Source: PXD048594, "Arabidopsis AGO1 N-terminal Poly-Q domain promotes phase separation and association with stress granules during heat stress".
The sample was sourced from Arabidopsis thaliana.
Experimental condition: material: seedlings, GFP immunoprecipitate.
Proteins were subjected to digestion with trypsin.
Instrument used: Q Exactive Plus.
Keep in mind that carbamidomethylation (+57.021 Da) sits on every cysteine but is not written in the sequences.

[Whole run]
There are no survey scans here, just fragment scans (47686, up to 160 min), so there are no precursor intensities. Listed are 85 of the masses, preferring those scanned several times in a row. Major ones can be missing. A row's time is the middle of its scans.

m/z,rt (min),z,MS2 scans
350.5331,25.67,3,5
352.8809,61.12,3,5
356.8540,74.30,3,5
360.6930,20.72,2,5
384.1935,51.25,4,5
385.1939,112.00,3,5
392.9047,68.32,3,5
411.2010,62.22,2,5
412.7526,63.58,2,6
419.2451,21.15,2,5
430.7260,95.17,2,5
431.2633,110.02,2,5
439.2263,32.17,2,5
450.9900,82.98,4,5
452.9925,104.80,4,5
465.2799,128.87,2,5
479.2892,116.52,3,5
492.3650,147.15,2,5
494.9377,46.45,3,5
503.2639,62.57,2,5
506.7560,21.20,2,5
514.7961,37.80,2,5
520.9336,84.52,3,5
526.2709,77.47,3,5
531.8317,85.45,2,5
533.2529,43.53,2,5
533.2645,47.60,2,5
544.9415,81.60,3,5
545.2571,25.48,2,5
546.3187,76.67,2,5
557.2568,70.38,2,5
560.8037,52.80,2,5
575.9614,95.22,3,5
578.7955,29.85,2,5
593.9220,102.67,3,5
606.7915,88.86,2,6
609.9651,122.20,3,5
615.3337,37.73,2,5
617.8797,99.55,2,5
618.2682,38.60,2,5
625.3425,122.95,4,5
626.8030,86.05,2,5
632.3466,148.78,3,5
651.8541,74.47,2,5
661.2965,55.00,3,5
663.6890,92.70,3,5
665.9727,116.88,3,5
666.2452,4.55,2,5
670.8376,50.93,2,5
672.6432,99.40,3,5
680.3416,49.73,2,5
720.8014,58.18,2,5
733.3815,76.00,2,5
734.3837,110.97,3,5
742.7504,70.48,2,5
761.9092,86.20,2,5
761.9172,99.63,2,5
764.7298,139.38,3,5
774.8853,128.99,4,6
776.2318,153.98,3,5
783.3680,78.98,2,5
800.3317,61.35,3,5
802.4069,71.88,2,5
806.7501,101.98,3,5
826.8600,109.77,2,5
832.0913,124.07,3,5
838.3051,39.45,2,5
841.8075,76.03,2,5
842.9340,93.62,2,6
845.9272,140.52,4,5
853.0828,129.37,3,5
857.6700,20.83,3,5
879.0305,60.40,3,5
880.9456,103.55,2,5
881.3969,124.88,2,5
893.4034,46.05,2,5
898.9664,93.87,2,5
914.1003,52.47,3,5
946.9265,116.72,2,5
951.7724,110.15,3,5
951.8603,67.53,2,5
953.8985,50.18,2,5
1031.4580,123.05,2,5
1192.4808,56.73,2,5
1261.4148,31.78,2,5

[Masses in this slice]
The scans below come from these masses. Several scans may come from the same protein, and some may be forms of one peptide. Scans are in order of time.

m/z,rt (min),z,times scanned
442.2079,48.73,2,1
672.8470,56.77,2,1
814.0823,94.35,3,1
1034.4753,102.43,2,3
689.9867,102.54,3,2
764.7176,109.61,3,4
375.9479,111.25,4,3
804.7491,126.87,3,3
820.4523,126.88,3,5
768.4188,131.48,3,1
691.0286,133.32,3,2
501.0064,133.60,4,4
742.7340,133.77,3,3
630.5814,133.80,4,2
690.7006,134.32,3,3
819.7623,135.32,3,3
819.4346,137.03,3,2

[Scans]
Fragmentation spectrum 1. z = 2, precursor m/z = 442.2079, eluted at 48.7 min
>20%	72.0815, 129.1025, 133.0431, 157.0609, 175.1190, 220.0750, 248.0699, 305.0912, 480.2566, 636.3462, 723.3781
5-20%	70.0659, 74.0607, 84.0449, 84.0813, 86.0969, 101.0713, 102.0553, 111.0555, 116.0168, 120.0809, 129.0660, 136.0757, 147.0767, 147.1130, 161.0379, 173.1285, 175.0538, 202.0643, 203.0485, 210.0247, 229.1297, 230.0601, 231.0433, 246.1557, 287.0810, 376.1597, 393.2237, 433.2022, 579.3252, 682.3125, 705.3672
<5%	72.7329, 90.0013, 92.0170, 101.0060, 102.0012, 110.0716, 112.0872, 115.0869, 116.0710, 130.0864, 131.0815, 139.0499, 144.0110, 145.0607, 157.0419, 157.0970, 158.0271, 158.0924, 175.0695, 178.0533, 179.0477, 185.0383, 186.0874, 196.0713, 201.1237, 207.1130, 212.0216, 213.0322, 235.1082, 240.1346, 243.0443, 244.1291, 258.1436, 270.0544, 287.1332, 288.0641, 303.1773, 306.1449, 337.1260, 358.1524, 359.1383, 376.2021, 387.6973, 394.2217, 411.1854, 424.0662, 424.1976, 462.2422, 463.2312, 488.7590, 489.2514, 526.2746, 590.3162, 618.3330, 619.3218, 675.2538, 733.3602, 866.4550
Peptide matches:
* CSGVSFAR | 99%
Source protein: 12S seed storage protein CRA1 (CRA1, P15455)
Peak labels: y6 at 636.3462; y4 at 480.2566; a1 at 133.0431; a2 at 220.0750; y7 at 723.3781; immonium V at 72.0815; b3 at 305.0912; b2 at 248.0699; y1 at 175.1190; internal GV-28 at 129.1025; y5 at 579.3252; y3 at 393.2237; b3-18 at 287.0810; precursor-18^2+ at 433.2022; y2 at 246.1557; y2-17 at 229.1297; b2-18 at 230.0601; immonium F at 120.0809; y7-18 at 705.3672; y1-17 at 158.0924; y4-17 at 463.2312; internal SGV at 244.1291; internal GV at 157.0970; y6-17 at 619.3218; internal SF-28 at 207.1130; internal SF at 235.1082; y3-17 at 376.2021; immonium R-17 at 112.0872; y4-18 at 462.2422; internal SFA at 306.1449; y6-18 at 618.3330; internal SG at 145.0607

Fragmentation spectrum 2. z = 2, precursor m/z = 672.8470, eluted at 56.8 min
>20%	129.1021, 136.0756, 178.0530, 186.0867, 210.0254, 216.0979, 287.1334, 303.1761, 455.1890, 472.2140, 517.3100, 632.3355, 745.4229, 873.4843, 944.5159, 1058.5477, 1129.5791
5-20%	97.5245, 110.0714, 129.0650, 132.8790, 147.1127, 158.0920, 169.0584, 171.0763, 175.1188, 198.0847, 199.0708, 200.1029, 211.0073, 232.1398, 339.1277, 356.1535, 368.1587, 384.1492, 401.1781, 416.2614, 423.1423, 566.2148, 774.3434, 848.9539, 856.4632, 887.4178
Peptide matches:
* TNANAQIN(+0.98)TLAGR | 99%
Source protein: 12S seed storage protein CRA1 (CRA1, P15455)
Peak labels: b2 at 216.0979; y6 at 632.3355; y7 at 745.4229; y5 at 517.3100; y8 at 873.4843; y9 at 944.5159; y10 at 1058.5477; b3 at 287.1334; y3 at 303.1761; b5 at 472.2140; b5-17 at 455.1890; internal NA at 186.0867; y1 at 175.1188; b4-17 at 384.1492; b4 at 401.1781; internal AG at 129.0650; y4 at 416.2614; b2-17 at 199.0708; y1-17 at 158.0920; internal AQ at 200.1029; b2-18 at 198.0847; y2 at 232.1398

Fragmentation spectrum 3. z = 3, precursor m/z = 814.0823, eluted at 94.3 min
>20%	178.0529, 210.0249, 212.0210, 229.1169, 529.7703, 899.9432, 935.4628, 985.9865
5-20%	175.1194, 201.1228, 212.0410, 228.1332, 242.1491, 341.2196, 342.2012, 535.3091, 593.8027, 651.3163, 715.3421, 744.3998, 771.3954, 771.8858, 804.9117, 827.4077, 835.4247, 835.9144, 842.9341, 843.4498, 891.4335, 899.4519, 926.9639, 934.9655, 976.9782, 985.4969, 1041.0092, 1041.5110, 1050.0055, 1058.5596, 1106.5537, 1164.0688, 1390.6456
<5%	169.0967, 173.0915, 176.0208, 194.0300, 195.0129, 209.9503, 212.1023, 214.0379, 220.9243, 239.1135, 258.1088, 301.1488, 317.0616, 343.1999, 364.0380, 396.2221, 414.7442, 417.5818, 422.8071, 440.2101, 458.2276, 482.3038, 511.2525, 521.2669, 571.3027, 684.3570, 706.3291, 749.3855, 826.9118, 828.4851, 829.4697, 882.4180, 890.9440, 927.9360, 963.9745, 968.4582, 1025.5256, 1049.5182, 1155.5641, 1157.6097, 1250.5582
Peptide matches:
* IDLQTAQQLQN(+0.98)QDDNRGNIVR | 95%
Source protein: 12S seed storage protein CRA1 (CRA1, P15455)
Peak labels: y17^2+ at 985.9865; y16^2+ at 935.4628; y9^2+ at 529.7703; b2 at 229.1169; y15^2+ at 899.9432; y18^2+ at 1050.0055; y9-17 at 1041.5110; y1 at 175.1194; y14^2+ at 835.9144; y13^2+ at 771.8858; y15-17^2+ at 891.4335; a2 at 201.1228; internal LQ at 242.1491; y10^2+ at 593.8027; internal NI at 228.1332; y20^2+ at 1164.0688; y12^2+ at 715.3421; y11^2+ at 651.3163; y19^2+ at 1106.5537; y14-17^2+ at 827.4077; b3 at 342.2012; y18-18^2+ at 1041.0092; y17-18^2+ at 976.9782; y20-17^2+ at 1155.5641; y12-18^2+ at 706.3291; y15-18^2+ at 890.9440; y14-18^2+ at 826.9118; y7 at 828.4851; y7^2+ at 414.7442; b5 at 571.3027; internal LQT at 343.1999; internal TA at 173.0915; internal DLQT at 458.2276; internal QTA at 301.1488

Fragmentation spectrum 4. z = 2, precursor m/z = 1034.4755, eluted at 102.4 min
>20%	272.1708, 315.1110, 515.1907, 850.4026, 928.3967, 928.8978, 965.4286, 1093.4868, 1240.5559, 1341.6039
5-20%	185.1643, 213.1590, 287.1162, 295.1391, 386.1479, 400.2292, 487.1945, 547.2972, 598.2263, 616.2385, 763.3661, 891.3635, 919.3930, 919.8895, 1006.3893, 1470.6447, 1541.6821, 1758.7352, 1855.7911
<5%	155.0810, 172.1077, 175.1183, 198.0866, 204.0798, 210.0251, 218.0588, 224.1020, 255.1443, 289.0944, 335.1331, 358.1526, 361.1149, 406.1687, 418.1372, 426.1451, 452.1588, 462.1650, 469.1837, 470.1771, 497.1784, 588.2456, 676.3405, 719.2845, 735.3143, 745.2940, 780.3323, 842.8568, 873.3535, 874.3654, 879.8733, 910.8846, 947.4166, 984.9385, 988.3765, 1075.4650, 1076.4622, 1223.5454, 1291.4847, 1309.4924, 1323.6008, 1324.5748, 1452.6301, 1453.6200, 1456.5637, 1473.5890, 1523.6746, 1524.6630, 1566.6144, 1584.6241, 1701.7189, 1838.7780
Peptide matches:
* VIPGCAETFQDSSEFQPR | 99%
Source protein: 12S seed storage protein CRA1 (CRA1, P15455)
Peak labels: y16^2+ isotope at 928.8978; y16^2+ at 928.3967; y11 at 1341.6039; y2 at 272.1708; internal PGC at 315.1110; y10 at 1240.5559; y9 at 1093.4868; y7 at 850.4026; internal PGCAE at 515.1907; y8 at 965.4286; y12 at 1470.6447; internal PGCA at 386.1479; a2 at 185.1643; y16 at 1855.7911; y13 at 1541.6821; y16-17^2+ at 919.8895; y4 at 547.2972; y3 at 400.2292; y16-18^2+ at 919.3930; internal PGCAET at 616.2385; y15 at 1758.7352; y6 at 763.3661; b2 at 213.1590; y5 at 676.3405; y9-17 at 1076.4622; internal PG at 155.0810; internal CAE at 361.1149; y2-17 at 255.1443; y1 at 175.1183; y14 at 1701.7189; y12-17 at 1453.6200; y12-18 at 1452.6301; y11-17 at 1324.5748; y17^2+ at 984.9385; internal GCAE at 418.1372; y11-18 at 1323.6008; internal CAET at 462.1650; internal GC at 218.0588; internal GCA at 289.0944; y13-17 at 1524.6630; y15^2+ at 879.8733; y8-18 at 947.4166; y13-18 at 1523.6746

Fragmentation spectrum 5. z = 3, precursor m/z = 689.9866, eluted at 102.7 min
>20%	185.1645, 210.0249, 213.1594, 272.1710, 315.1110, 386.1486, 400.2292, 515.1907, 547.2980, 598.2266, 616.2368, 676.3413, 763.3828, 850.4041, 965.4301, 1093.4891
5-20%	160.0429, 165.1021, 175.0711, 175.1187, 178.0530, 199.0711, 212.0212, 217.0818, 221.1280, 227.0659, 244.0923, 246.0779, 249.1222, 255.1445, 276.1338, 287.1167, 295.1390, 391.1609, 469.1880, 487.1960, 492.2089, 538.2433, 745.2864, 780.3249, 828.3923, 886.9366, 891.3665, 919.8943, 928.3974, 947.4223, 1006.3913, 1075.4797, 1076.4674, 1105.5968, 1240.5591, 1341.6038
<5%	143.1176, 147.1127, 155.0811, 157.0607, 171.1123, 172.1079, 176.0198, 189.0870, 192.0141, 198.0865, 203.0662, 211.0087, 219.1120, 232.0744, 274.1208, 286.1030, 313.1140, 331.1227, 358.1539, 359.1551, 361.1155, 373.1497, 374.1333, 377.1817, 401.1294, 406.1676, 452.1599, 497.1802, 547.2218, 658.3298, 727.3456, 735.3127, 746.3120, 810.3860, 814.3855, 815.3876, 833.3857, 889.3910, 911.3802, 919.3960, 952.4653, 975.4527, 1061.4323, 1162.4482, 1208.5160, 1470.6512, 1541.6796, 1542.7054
The same neutral mass as scan 4, in a different charge state and at about the same time. Recurring here: scan 4's y7, y8, y9, y10, y11, y12, y13 and y16^2+.
Peptide matches:
* VIPGCAETFQDSSEFQPR | 99%
Source protein: 12S seed storage protein CRA1 (CRA1, P15455)
Peak labels: a2 at 185.1645; y8 at 965.4301; y4 at 547.2980; y2 at 272.1710; y7 at 850.4041; internal PGCAE at 515.1907; y5 at 676.3413; internal PGCAET at 616.2368; internal PGC at 315.1110; y9 at 1093.4891; b2 at 213.1594; y3 at 400.2292; internal PGCA at 386.1486; internal FQ at 276.1338; internal QD at 244.0923; y16^2+ at 928.3974; y9-17 at 1076.4674; y2-17 at 255.1445; y1 at 175.1187; y10 at 1240.5591; y8-18 at 947.4223; internal TF-28 at 221.1280; y11 at 1341.6038; y9-18^2+ at 538.2433; internal SE at 217.0818; y9-18 at 1075.4797; internal SE-18 at 199.0711; b8 at 828.3923; internal TF at 249.1222; y16-18^2+ isotope at 919.8943; internal TFQD at 492.2089; internal FQD at 391.1609; internal SS at 175.0711; internal CAE at 361.1155; y12 at 1470.6512; y5-18 at 658.3298; y13 at 1541.6796; internal SE-28 at 189.0870; internal PG at 155.0811; b7 at 727.3456; y16-18^2+ at 919.3960; internal TFQ at 377.1817; internal SS-18 at 157.0607; internal QDS-18 at 313.1140; y7-17 at 833.3857; internal CA at 232.0744; b8-18 at 810.3860; internal DS at 203.0662; internal QDS at 331.1227; b9 at 975.4527

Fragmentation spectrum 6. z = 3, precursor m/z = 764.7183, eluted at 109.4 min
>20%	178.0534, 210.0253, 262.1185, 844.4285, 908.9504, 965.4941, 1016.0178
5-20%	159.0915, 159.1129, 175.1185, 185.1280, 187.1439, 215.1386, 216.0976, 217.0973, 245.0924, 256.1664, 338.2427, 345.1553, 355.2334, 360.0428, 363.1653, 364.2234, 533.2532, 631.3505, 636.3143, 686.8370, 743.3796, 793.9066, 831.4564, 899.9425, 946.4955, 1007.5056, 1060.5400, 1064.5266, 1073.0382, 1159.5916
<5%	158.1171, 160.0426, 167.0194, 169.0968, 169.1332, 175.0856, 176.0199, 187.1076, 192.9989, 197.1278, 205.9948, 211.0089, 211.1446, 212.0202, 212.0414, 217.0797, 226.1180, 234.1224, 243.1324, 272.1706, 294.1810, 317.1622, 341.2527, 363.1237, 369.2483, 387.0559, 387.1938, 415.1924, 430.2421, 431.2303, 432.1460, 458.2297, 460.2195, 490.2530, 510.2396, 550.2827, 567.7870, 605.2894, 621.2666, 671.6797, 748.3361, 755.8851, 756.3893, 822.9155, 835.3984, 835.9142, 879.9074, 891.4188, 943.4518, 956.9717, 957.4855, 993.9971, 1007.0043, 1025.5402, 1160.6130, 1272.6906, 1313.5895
Peptide matches:
* FNTLETTLTHSSGPASYGRPR | 99%
Source protein: 12S seed storage protein CRA1 (CRA1, P15455)
Peak labels: y17^2+ at 908.9504; y16^2+ at 844.4285; y19^2+ at 1016.0178; y18^2+ at 965.4941; b2 at 262.1185; b3 at 363.1653; y15^2+ at 793.9066; y14^2+ at 743.3796; y17-18^2+ at 899.9425; y1 at 175.1185; b3-18 at 345.1553; y19-17^2+ at 1007.5056; y20^2+ at 1073.0382; y13^2+ at 686.8370; internal TL at 215.1386; y12^2+ at 636.3143; internal NT at 216.0976; y20-17^2+ at 1064.5266; b2-17 at 245.0924; internal TL-28 at 187.1439; y2 at 272.1706; y11^2+ at 567.7870; internal TL-18 at 197.1278; a2 at 234.1224; b5 at 605.2894; y19-18^2+ at 1007.0043; y18-17^2+ at 956.9717; internal PA at 169.0968; y16-17^2+ at 835.9142; internal GPA at 226.1180; internal LE at 243.1324

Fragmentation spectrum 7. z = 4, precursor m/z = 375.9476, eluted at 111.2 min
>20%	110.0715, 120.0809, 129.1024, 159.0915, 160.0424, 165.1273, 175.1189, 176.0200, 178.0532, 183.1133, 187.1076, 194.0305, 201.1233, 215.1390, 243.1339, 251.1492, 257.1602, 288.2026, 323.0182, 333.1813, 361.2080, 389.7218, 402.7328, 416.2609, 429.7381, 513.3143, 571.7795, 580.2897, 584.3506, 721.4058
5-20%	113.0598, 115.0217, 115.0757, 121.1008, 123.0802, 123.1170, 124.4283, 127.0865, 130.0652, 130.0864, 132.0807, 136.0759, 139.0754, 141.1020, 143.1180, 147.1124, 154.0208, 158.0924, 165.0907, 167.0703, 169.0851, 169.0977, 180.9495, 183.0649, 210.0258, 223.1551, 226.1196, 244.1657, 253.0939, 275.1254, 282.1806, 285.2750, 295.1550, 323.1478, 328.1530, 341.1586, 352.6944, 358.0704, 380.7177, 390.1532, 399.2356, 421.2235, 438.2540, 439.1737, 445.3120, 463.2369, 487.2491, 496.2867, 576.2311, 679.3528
Peptide matches:
* IEVWDHHAPQLR | 99%
Source protein: 12S seed storage protein CRA1 (CRA1, P15455) (or a close relative)
Peak labels: y4 at 513.3143; immonium H at 110.0715; y5 at 584.3506; immonium W at 159.0915; y1 at 175.1189; y4^2+ at 257.1602; y7^2+ at 429.7381; y9^2+ at 580.2897; y6 at 721.4058; y2 at 288.2026; y3 at 416.2609; b2 at 243.1339; y9-17^2+ at 571.7795; y6^2+ at 361.2080; a2 at 215.1390; internal WDH at 439.1737; y3-17 at 399.2356; y8^2+ at 487.2491; internal WDHH at 576.2311; y7-17^2+ at 421.2235; y4-17 at 496.2867; y1-17 at 158.0924; internal DHH at 390.1532; y6-17^2+ at 352.6944; y11^3+ at 463.2369

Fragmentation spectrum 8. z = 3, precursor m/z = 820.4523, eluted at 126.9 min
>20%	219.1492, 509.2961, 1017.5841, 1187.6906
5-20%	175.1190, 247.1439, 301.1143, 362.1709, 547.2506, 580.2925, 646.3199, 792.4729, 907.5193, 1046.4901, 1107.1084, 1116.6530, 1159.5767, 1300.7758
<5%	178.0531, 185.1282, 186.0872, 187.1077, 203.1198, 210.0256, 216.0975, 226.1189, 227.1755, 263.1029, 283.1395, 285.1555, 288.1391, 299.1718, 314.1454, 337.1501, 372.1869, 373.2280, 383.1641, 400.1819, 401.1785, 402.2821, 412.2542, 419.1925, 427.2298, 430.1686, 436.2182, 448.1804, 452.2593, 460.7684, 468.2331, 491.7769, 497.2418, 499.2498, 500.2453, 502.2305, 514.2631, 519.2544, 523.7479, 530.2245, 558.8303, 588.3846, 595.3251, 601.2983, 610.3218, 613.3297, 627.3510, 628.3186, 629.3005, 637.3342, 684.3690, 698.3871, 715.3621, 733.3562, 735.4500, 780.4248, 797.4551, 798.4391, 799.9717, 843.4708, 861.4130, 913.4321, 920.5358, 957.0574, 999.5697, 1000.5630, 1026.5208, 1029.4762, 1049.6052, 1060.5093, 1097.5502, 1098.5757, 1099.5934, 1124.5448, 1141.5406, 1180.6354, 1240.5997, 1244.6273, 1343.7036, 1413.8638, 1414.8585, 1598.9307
Peptide matches:
* VFDGQVSQGQLIAVPQGFSVVKR | 99%
Source protein: 12S seed storage protein CRA1 (CRA1, P15455)
Peak labels: y9 at 1017.5841; y9^2+ at 509.2961; a2 at 219.1492; y11 at 1187.6906; y10 at 1116.6530; y7 at 792.4729; b11 at 1159.5767; b10 at 1046.4901; b2 at 247.1439; y17^2+ at 907.5193; y12 at 1300.7758; b6 at 646.3199; b5 at 547.2506; internal DGQ at 301.1143; y21^2+ at 1107.1084; y1 at 175.1190; b3 at 362.1709; internal GQ at 186.0872; y18^2+ at 957.0574; y8 at 920.5358; internal DGQV at 400.1819; b4-18 at 401.1785; internal PQ at 226.1189; internal FDGQ at 448.1804; y13 isotope at 1414.8585; y9-17 at 1000.5630; y10^2+ at 558.8303; y5 at 588.3846; y13 at 1413.8638; b5-17 at 530.2245; y15 at 1598.9307; b13 at 1343.7036; internal FD at 263.1029; y3 at 402.2821; y15^2+ at 799.9717; y8-17^2+ at 452.2593; internal QGQ at 314.1454; internal SQ at 216.0975; internal GQV at 285.1555; internal VS at 187.1077; internal GQL at 299.1718; internal LI at 227.1755; b8 at 861.4130; y22^2+ at 1180.6354; b4 at 419.1925; a5 at 519.2544; b6-17 at 629.3005; internal PQG at 283.1395; y6 at 735.4500; internal IA at 185.1282; y8^2+ at 460.7684; b7 at 733.3562; internal GQVS at 372.1869; internal GQLI at 412.2542; internal QGQL at 427.2298; y9-18 at 999.5697

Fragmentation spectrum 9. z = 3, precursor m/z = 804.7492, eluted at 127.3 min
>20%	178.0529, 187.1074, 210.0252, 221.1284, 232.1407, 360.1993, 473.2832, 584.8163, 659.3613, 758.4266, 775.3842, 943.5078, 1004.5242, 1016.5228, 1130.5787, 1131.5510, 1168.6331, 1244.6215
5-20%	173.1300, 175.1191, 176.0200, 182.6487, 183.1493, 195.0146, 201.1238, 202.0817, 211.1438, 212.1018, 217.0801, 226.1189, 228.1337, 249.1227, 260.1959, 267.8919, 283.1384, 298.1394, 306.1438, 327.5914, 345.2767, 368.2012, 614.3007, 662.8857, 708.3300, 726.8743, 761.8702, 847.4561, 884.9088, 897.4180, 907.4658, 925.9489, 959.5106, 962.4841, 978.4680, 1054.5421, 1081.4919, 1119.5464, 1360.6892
Peptide matches:
* NPRPFYLAGNNPQGQVWLQGR | 99%
Source protein: 12S seed storage protein CRA1 (CRA1, P15455)
Peak labels: y5 at 659.3613; b11 at 1244.6215; y8 at 943.5078; y10 at 1168.6331; y10^2+ at 584.8163; y3 at 360.1993; b10 at 1130.5787; b6 at 775.3842; y6 at 758.4266; b9 at 1016.5228; y2 at 232.1407; y4 at 473.2832; b3 at 368.2012; b8 at 959.5106; b20^2+ at 1119.5464; internal PQG at 283.1384; b11-17^2+ at 614.3007; y9-17 at 1054.5421; y1 at 175.1191; internal PQ at 226.1189; internal QV at 228.1337; b2 at 212.1018

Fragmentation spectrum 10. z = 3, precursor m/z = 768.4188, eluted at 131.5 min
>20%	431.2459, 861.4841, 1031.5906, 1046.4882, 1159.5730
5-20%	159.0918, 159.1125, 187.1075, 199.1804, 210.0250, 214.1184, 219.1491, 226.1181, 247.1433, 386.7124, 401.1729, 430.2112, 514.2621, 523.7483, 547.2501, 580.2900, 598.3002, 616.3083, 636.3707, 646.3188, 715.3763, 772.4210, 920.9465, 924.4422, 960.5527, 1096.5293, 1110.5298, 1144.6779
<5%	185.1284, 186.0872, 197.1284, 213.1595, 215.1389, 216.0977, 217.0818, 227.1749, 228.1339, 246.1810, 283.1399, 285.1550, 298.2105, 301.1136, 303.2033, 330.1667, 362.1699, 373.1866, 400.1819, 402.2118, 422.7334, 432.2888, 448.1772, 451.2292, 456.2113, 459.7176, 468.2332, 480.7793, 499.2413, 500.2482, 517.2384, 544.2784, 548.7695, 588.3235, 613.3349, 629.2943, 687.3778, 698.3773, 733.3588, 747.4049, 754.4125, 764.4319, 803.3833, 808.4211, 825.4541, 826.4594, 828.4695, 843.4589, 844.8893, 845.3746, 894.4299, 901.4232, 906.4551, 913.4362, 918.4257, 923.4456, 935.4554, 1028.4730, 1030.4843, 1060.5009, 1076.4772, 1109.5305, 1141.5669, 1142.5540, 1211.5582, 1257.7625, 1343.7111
Against scan 8, this peptide measures about 156.10 Da lighter. Shared peaks include scan 8's b2, b3, b5, b6, b7, b10, b11 and b13. Moved by the same mass: scan 8's y3 to 246.1810 (y2 here), y5 to 432.2888 (y4 here), y7 to 636.3707 (y6 here), y8 to 764.4319 (y7 here), y9 to 861.4841 (y8 here).
Peptide matches:
* VFDGQVSQGQLIAVPQGFSVVK | 99%
Source protein: 12S seed storage protein CRA1 (CRA1, P15455)
Peak labels: y8 at 861.4841; y8^2+ at 431.2459; y10 at 1031.5906; b10 at 1046.4882; b11 at 1159.5730; b6 at 646.3188; y9 at 960.5527; y6 at 636.3707; internal VS-28 at 159.1125; b5 at 547.2501; a2 at 219.1491; y11 at 1144.6779; internal PQGFSV at 616.3083; internal LI-28 at 199.1804; internal PQ at 226.1181; b2 at 247.1433; internal VS at 187.1075; internal PQGF at 430.2112; internal GQ at 186.0872; y7 at 764.4319; internal IA at 185.1284; internal LI at 227.1749; b11-17 at 1142.5540; y4 at 432.2888; b10-18 at 1028.4730; internal DGQV at 400.1819; b11-18 at 1141.5669; internal PQG at 283.1399; internal DGQ at 301.1136; b3 at 362.1699; y2 at 246.1810; y7-17 at 747.4049; internal GQV at 285.1550; b9 at 918.4257; internal SQ at 216.0977; y12 at 1257.7625; b6-17 at 629.2943; internal PQGFS at 517.2384; internal QV at 228.1339; y8-17^2+ at 422.7334; b7 at 733.3588; internal LIA at 298.2105; internal VP at 197.1284; b13 at 1343.7111; y9^2+ at 480.7793
Likely also present: QLTAFGSDDGTVWDDGAYVGVK (3+, m/z 767.69): y3 at 303.2033; y8 at 808.4211; y9 at 923.4456; y10 at 1109.5305

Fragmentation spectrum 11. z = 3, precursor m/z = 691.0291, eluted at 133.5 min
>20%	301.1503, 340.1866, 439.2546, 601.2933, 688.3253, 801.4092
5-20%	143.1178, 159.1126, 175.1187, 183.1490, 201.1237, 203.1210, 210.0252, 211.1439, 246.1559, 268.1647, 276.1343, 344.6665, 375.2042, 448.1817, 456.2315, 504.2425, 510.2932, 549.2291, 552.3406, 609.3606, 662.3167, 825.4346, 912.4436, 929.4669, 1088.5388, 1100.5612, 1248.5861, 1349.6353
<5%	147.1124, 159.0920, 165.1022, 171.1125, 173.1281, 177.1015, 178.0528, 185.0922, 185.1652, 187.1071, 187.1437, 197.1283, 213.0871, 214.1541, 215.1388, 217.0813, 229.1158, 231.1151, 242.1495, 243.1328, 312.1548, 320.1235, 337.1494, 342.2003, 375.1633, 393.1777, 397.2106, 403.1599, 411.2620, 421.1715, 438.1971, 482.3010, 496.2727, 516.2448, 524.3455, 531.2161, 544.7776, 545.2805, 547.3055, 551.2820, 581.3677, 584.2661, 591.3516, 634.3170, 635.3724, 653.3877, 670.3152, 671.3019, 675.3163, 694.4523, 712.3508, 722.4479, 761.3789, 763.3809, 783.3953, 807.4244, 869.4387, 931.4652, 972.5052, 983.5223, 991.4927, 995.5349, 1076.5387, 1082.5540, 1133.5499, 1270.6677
Peptide matches:
* GLPLEVITN(+0.98)GFQISPEEAR | 99%
Source protein: 12S seed storage protein CRA1 (CRA1, P15455)
Peak labels: y6 at 688.3253; y5 at 601.2933; y7 at 801.4092; internal PLEV at 439.2546; internal PLE at 340.1866; y5^2+ at 301.1503; y8 at 929.4669; internal LP-28 at 183.1490; b6 at 609.3606; y2 at 246.1559; internal PLEVI at 552.3406; internal LP at 211.1439; a2 at 143.1178; y1 at 175.1187; y4 at 504.2425; y8-17 at 912.4436; b5 at 510.2932; b3 at 268.1647; internal FQ at 276.1343; y11 at 1248.5861; y6^2+ at 344.6665; y12 at 1349.6353; internal IS at 201.1237; y8-18^2+ at 456.2315; internal N(+0.98)GFQ at 448.1817; internal PLEVIT at 653.3877; a6 at 581.3677; y12^2+ at 675.3163; internal IT at 215.1388; internal TN(+0.98) at 217.0813; b7 at 722.4479; y9 at 1076.5387; internal SP at 185.0922; internal IT-18 at 197.1283; b2 at 171.1125; y5-17 at 584.2661; y10 at 1133.5499; internal QI-28 at 214.1541; internal LE at 243.1328; y6-17 at 671.3019; b12 at 1270.6677; internal EV at 229.1158; internal LEV at 342.2003; internal QI at 242.1495; internal TN(+0.98)GF at 421.1715; y6-18 at 670.3152; internal N(+0.98)GF at 320.1235; internal IS-28 at 173.1281; b10 at 995.5349; b6-18 at 591.3516; y7-18 at 783.3953; internal IT-28 at 187.1437; a7 at 694.4523

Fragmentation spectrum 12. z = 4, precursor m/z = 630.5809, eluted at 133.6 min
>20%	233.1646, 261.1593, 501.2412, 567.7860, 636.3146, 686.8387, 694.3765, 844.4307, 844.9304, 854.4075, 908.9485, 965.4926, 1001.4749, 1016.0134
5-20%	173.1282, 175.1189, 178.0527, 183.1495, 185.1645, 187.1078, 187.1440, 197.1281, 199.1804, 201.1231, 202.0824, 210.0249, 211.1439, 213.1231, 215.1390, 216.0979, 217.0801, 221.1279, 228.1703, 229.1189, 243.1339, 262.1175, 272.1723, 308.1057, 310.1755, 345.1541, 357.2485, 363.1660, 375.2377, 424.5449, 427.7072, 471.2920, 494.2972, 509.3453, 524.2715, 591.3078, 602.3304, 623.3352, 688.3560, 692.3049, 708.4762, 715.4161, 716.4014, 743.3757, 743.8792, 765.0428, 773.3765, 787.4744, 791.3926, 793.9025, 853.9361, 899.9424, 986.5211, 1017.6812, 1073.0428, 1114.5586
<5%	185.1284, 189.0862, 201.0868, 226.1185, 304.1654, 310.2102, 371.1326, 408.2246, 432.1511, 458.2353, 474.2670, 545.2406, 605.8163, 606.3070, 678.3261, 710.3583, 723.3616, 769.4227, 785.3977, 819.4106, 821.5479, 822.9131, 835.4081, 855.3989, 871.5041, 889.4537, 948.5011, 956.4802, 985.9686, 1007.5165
Relative to scan 6, the neutral mass is about 227.16 Da heavier. Shared peaks include scan 6's y13^2+, y14^2+, y15^2+, y16^2+, y17^2+, y18^2+, y19^2+ and y20^2+.
Peptide matches:
* VKFNTLETTLTHSSGPASYGRPR | 99%
Source protein: 12S seed storage protein CRA1 (CRA1, P15455)
Peak labels: y17^2+ at 908.9485; y11^2+ at 567.7860; y12^2+ at 636.3146; y16^2+ isotope at 844.9304; y13^2+ at 686.8387; y16^2+ at 844.4307; y18^2+ at 965.4926; y19^2+ at 1016.0134; y15^2+ at 793.9025; b2 at 228.1703; y10^2+ at 524.2715; y14^2+ isotope at 743.8792; y17-18^2+ at 899.9424; y1 at 175.1189; internal FNT at 363.1660; y14^2+ at 743.3757; y12^3+ at 424.5449; b2-17 at 211.1439; internal FNT-18 at 345.1541; y2 at 272.1723; b3 at 375.2377; y20^2+ at 1073.0428; y22^4+ at 605.8163; y13^3+ at 458.2353; b7-17^2+ at 408.2246; y17^3+ at 606.3070; y15-17^2+ at 785.3977; y13-17^2+ at 678.3261; y18-18^2+ at 956.4802; internal GPA at 226.1185; y19-17^2+ at 1007.5165

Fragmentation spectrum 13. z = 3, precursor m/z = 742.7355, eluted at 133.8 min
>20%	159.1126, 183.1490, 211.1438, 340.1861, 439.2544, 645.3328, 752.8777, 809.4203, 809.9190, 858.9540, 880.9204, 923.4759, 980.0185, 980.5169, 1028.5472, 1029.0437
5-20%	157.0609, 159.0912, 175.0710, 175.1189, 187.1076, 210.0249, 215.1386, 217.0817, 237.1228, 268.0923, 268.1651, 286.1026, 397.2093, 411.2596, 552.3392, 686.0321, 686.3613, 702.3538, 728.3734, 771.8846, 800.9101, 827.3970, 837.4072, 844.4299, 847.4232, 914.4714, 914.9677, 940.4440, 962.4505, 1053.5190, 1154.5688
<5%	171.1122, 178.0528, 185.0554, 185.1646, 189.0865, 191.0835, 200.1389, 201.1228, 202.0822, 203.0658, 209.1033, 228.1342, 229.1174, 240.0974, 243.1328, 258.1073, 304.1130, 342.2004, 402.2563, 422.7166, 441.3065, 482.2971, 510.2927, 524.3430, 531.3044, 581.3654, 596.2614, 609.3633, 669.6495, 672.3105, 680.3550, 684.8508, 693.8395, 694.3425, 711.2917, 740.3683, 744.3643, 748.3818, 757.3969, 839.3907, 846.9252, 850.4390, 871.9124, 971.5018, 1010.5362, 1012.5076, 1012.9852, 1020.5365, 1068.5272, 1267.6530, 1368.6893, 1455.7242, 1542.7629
Compared with scan 11, this peptide measures about 155.12 Da heavier. Shared peaks include that scan's b2, b3, b5, b6 and y1. Shifted by that mass, divided by the ion's charge: that scan's y12^2+ to 752.8777 (y13^2+ here).
Peptide matches:
* GLPLEVITNGFQISPEEARR | 99%
Source protein: 12S seed storage protein CRA1 (CRA1, P15455)
Peak labels: y16^2+ at 923.4759; y14^2+ isotope at 809.9190; internal LP-28 at 183.1490; y14^2+ at 809.4203; y15^2+ at 858.9540; y13^2+ at 752.8777; internal PLE at 340.1861; y17^2+ isotope at 980.5169; internal LP at 211.1438; y18^2+ isotope at 1029.0437; y11^2+ at 645.3328; y17^2+ at 980.0185; internal PLEV at 439.2544; y18^2+ at 1028.5472; y12^2+ at 702.3538; y18^3+ isotope at 686.3613; y16-17^2+ at 914.9677; y1 at 175.1189; b3 at 268.1651; y16-18^2+ at 914.4714; y18^3+ at 686.0321; y7-17 at 827.3970; y14-17^2+ at 800.9101; y7 at 844.4299; internal IT at 215.1386; internal PLEVI at 552.3392; a5 at 482.2971; y6-17 at 740.3683; internal LE at 243.1328; b5 at 510.2927; b6 at 609.3633; b2 at 171.1122; y6 at 757.3969; y13-17^2+ at 744.3643; y3 at 402.2563; internal EV at 229.1174; y4 at 531.3044; y17-17^2+ at 971.5018; y15-17^2+ at 850.4390; internal IS at 201.1228; y7^2+ at 422.7166; a6 at 581.3654; y12-17^2+ isotope at 694.3425; internal LEV at 342.2004; y12-17^2+ at 693.8395

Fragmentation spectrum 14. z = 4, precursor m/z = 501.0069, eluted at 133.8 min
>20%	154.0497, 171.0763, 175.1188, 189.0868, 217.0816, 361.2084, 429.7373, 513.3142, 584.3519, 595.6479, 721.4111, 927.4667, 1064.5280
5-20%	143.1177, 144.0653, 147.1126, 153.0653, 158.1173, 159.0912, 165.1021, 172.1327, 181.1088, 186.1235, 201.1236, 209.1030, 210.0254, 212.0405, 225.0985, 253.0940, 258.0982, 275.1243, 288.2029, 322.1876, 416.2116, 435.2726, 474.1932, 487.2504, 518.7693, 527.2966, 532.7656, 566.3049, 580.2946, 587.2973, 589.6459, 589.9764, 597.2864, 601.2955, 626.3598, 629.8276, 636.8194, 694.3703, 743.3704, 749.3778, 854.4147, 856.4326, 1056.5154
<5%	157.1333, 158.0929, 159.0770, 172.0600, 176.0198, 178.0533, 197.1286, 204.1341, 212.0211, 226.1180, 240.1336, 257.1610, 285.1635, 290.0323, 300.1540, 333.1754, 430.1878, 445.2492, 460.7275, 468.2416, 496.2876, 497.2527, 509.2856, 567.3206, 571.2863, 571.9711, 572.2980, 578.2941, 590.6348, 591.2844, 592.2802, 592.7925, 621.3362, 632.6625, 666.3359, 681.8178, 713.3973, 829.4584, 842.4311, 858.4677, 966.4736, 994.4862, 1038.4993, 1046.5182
Relative to scan 7, the neutral mass is about 500.24 Da heavier. Shared peaks include scan 7's y4, y4^2+, y5, y6, y6^2+, y7^2+, y8^2+ and y9^2+. Moved by the same mass: scan 7's b2 to 743.3704 (b7 here).
Peptide matches:
* SEAGRIEVWDHHAPQLR | 99%
Source protein: 12S seed storage protein CRA1 (CRA1, P15455)
Peak labels: a2 at 189.0868; y4 at 513.3142; y5 at 584.3519; y7^2+ at 429.7373; b2 at 217.0816; y6 at 721.4111; y15^3+ at 595.6479; y6^2+ at 361.2084; y1 at 175.1188; internal HA at 209.1030; immonium W at 159.0912; internal HH at 275.1243; y9^2+ at 580.2946; y10^2+ at 629.8276; internal HA-28 at 181.1088; internal DH at 253.0940; internal DH-28 at 225.0985; y8^2+ at 487.2504; b7 at 743.3704; y2 at 288.2029; y1-17 at 158.0929; y7 at 858.4677; internal PQ at 226.1180; y4-17 at 496.2876; y4^2+ at 257.1610; y5-17 at 567.3206; b8 at 842.4311; y14^3+ at 571.9711; y9-18^2+ at 571.2863

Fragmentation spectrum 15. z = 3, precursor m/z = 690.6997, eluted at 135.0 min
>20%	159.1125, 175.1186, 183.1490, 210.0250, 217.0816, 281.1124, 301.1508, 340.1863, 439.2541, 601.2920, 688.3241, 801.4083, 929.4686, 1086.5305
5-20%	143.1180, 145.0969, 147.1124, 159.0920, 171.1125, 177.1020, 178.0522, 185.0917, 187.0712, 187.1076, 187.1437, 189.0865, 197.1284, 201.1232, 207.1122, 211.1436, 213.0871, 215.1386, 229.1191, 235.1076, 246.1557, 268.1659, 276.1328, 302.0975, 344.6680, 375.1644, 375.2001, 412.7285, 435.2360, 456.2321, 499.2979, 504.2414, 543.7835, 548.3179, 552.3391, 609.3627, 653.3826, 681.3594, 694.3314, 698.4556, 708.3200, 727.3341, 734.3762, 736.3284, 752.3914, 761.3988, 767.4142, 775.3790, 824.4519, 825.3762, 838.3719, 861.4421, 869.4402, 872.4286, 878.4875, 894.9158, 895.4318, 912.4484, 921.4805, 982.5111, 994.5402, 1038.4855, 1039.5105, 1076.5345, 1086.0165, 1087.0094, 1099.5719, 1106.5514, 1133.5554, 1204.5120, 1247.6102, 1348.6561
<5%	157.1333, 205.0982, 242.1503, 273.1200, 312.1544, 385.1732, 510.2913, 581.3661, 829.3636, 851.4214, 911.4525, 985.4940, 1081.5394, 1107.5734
Relative to scan 11, this peptide measures about 0.99 Da lighter. The peaks in common include that scan's y5, y5^2+, y6, y6^2+, y7, y8, y9 and y10. Moved by the same mass: that scan's y11 to 1247.6102, y12 to 1348.6561.
Peptide matches:
* GLPLEVITNGFQISPEEAR | 99%
Source protein: 12S seed storage protein CRA1 (CRA1, P15455)
Peak labels: y6 at 688.3241; y5 at 601.2920; y7 at 801.4083; y8 at 929.4686; internal PLE at 340.1863; y5^2+ at 301.1508; internal PLEV at 439.2541; y1 at 175.1186; a2 at 143.1180; y2 at 246.1557; internal PLEVI at 552.3391; b6 at 609.3627; y8-17 at 912.4484; b3 at 268.1659; y4 at 504.2414; y6^2+ at 344.6680; y10 at 1133.5554; b2 at 171.1125; y3 at 375.2001; y8-18^2+ at 456.2321; internal PLEVIT at 653.3826; y12 at 1348.6561; y11 at 1247.6102; y9 at 1076.5345; b5 at 510.2913; y8-18 at 911.4525; a6 at 581.3661; internal TNG at 273.1200

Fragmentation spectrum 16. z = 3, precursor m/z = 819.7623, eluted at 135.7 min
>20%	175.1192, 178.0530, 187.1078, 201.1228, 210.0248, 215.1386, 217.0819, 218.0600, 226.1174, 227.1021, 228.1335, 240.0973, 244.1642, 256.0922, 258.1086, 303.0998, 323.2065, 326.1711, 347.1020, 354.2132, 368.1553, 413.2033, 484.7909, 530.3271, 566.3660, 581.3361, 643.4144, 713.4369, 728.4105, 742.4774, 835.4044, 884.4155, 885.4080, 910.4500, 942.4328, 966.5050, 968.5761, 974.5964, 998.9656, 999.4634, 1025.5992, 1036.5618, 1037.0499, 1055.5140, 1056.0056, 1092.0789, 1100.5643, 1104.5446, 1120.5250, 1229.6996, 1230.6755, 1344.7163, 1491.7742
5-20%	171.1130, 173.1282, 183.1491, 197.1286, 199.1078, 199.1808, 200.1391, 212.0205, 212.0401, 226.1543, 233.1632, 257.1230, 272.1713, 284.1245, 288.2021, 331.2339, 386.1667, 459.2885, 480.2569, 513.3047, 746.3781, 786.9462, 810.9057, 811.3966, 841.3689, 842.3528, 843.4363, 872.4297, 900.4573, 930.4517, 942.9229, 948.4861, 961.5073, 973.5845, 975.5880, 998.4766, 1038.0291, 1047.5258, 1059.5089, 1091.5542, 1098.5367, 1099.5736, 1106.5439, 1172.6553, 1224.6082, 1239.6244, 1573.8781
Peptide matches:
* EQQPQKNIFN(+0.98)GFGPEVIAQALK | 95%
Source protein: 12S seed storage protein CRA1 (CRA1, P15455)
Peak labels: y10 at 1025.5992; b2-18 at 240.0973; y9 at 968.5761; internal PEV at 326.1711; y13 at 1344.7163; y6 at 643.4144; y9^2+ at 484.7909; y5 at 530.3271; b3-18 at 368.1553; y7 at 742.4774; y12 at 1229.6996; b2 at 258.1086; b8 at 966.5050; y19^2+ at 1036.5618; internal PQK at 354.2132; internal PQKNIF at 728.4105; b7-18 at 835.4044; y14 at 1491.7742; b19-17^2+ at 1055.5140; internal PQKNI at 581.3361; y20-17^2+ at 1092.0789; b3 at 386.1667; y3 at 331.2339; b8-18 at 948.4861; internal GPE at 284.1245; y11 at 1172.6553; y4 at 459.2885; y10^2+ at 513.3047

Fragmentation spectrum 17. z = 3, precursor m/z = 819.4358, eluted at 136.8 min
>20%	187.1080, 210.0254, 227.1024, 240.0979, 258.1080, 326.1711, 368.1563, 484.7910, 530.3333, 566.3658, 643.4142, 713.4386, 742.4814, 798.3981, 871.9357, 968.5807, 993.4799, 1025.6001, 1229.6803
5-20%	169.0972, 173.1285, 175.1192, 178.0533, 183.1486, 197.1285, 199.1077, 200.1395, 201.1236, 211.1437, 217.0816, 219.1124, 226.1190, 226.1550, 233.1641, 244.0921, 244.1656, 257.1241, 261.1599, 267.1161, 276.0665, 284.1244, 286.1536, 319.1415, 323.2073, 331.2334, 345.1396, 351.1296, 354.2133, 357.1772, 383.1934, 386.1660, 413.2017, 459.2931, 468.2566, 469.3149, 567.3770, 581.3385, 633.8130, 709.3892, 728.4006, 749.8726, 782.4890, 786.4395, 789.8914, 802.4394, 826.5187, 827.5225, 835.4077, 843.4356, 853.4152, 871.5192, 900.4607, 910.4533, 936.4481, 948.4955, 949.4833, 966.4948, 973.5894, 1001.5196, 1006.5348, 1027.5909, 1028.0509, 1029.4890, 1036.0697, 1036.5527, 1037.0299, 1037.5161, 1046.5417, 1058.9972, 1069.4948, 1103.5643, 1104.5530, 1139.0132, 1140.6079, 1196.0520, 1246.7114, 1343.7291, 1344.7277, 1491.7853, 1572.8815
Against scan 16, this peptide measures about 0.98 Da lighter. Shared peaks include scan 16's y4, y5, y6, y7, y9, y9^2+, y10 and y12. Shifted by that mass, divided by the ion's charge: scan 16's y13 to 1343.7291, y19^2+ to 1036.0697.
Peptide matches:
* EQQPQKNIFNGFGPEVIAQALK | 99%
Source protein: 12S seed storage protein CRA1 (CRA1, P15455)
Peak labels: y10 at 1025.6001; y9 at 968.5807; y9^2+ at 484.7910; b2-18 at 240.0979; b3-18 at 368.1563; internal PEV at 326.1711; y5 at 530.3333; y6 at 643.4142; y12 at 1229.6803; y7 at 742.4814; b2 at 258.1080; y13 isotope at 1344.7277; b3 at 386.1660; internal GPE at 284.1244; b7-18 at 835.4077; y13 at 1343.7291; b8 at 966.4948; y3 at 331.2334; internal PQK at 354.2133; y4 at 459.2931; y8 at 871.5192; b7 at 853.4152; b8-17 at 949.4833; internal PQKNI at 581.3385; y19^2+ at 1036.0697; b8-18 at 948.4955; y15^2+ at 802.4394; b11-18^2+ at 633.8130; internal FNG at 319.1415; internal PQKN at 468.2566; internal GPEV at 383.1934

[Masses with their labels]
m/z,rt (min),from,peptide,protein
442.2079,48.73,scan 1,CSGVSFAR,CRA1
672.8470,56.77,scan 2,TNANAQIN(+0.98)TLAGR,CRA1
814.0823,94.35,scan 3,IDLQTAQQLQN(+0.98)QDDNRGNIVR,CRA1
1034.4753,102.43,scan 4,VIPGCAETFQDSSEFQPR,CRA1
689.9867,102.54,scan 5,VIPGCAETFQDSSEFQPR,CRA1
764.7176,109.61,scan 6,FNTLETTLTHSSGPASYGRPR,CRA1
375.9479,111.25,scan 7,IEVWDHHAPQLR,CRA1 (or a close relative)
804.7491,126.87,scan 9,NPRPFYLAGNNPQGQVWLQGR,CRA1
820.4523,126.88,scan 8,VFDGQVSQGQLIAVPQGFSVVKR,CRA1
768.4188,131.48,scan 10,VFDGQVSQGQLIAVPQGFSVVK,CRA1
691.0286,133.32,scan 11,GLPLEVITN(+0.98)GFQISPEEAR,CRA1
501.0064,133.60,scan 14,SEAGRIEVWDHHAPQLR,CRA1
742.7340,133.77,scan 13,GLPLEVITNGFQISPEEARR,CRA1
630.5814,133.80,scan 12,VKFNTLETTLTHSSGPASYGRPR,CRA1
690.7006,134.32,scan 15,GLPLEVITNGFQISPEEAR,CRA1
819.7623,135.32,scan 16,EQQPQKNIFN(+0.98)GFGPEVIAQALK,CRA1
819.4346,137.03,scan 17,EQQPQKNIFNGFGPEVIAQALK,CRA1

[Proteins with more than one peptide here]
- Scans 1, 2, 3, 4, 5, 6, 7, 8, 9, 10, 11, 12, 13, 14, 15, 16 and 17: 14 peptides of 12S seed storage protein CRA1 (CRA1, P15455). These scans cover residues 52-76, 108-125, 187-250, 373-395, 408-420 and 426-468 of its 472 residues. 1 of the peptides could also come from a close relative.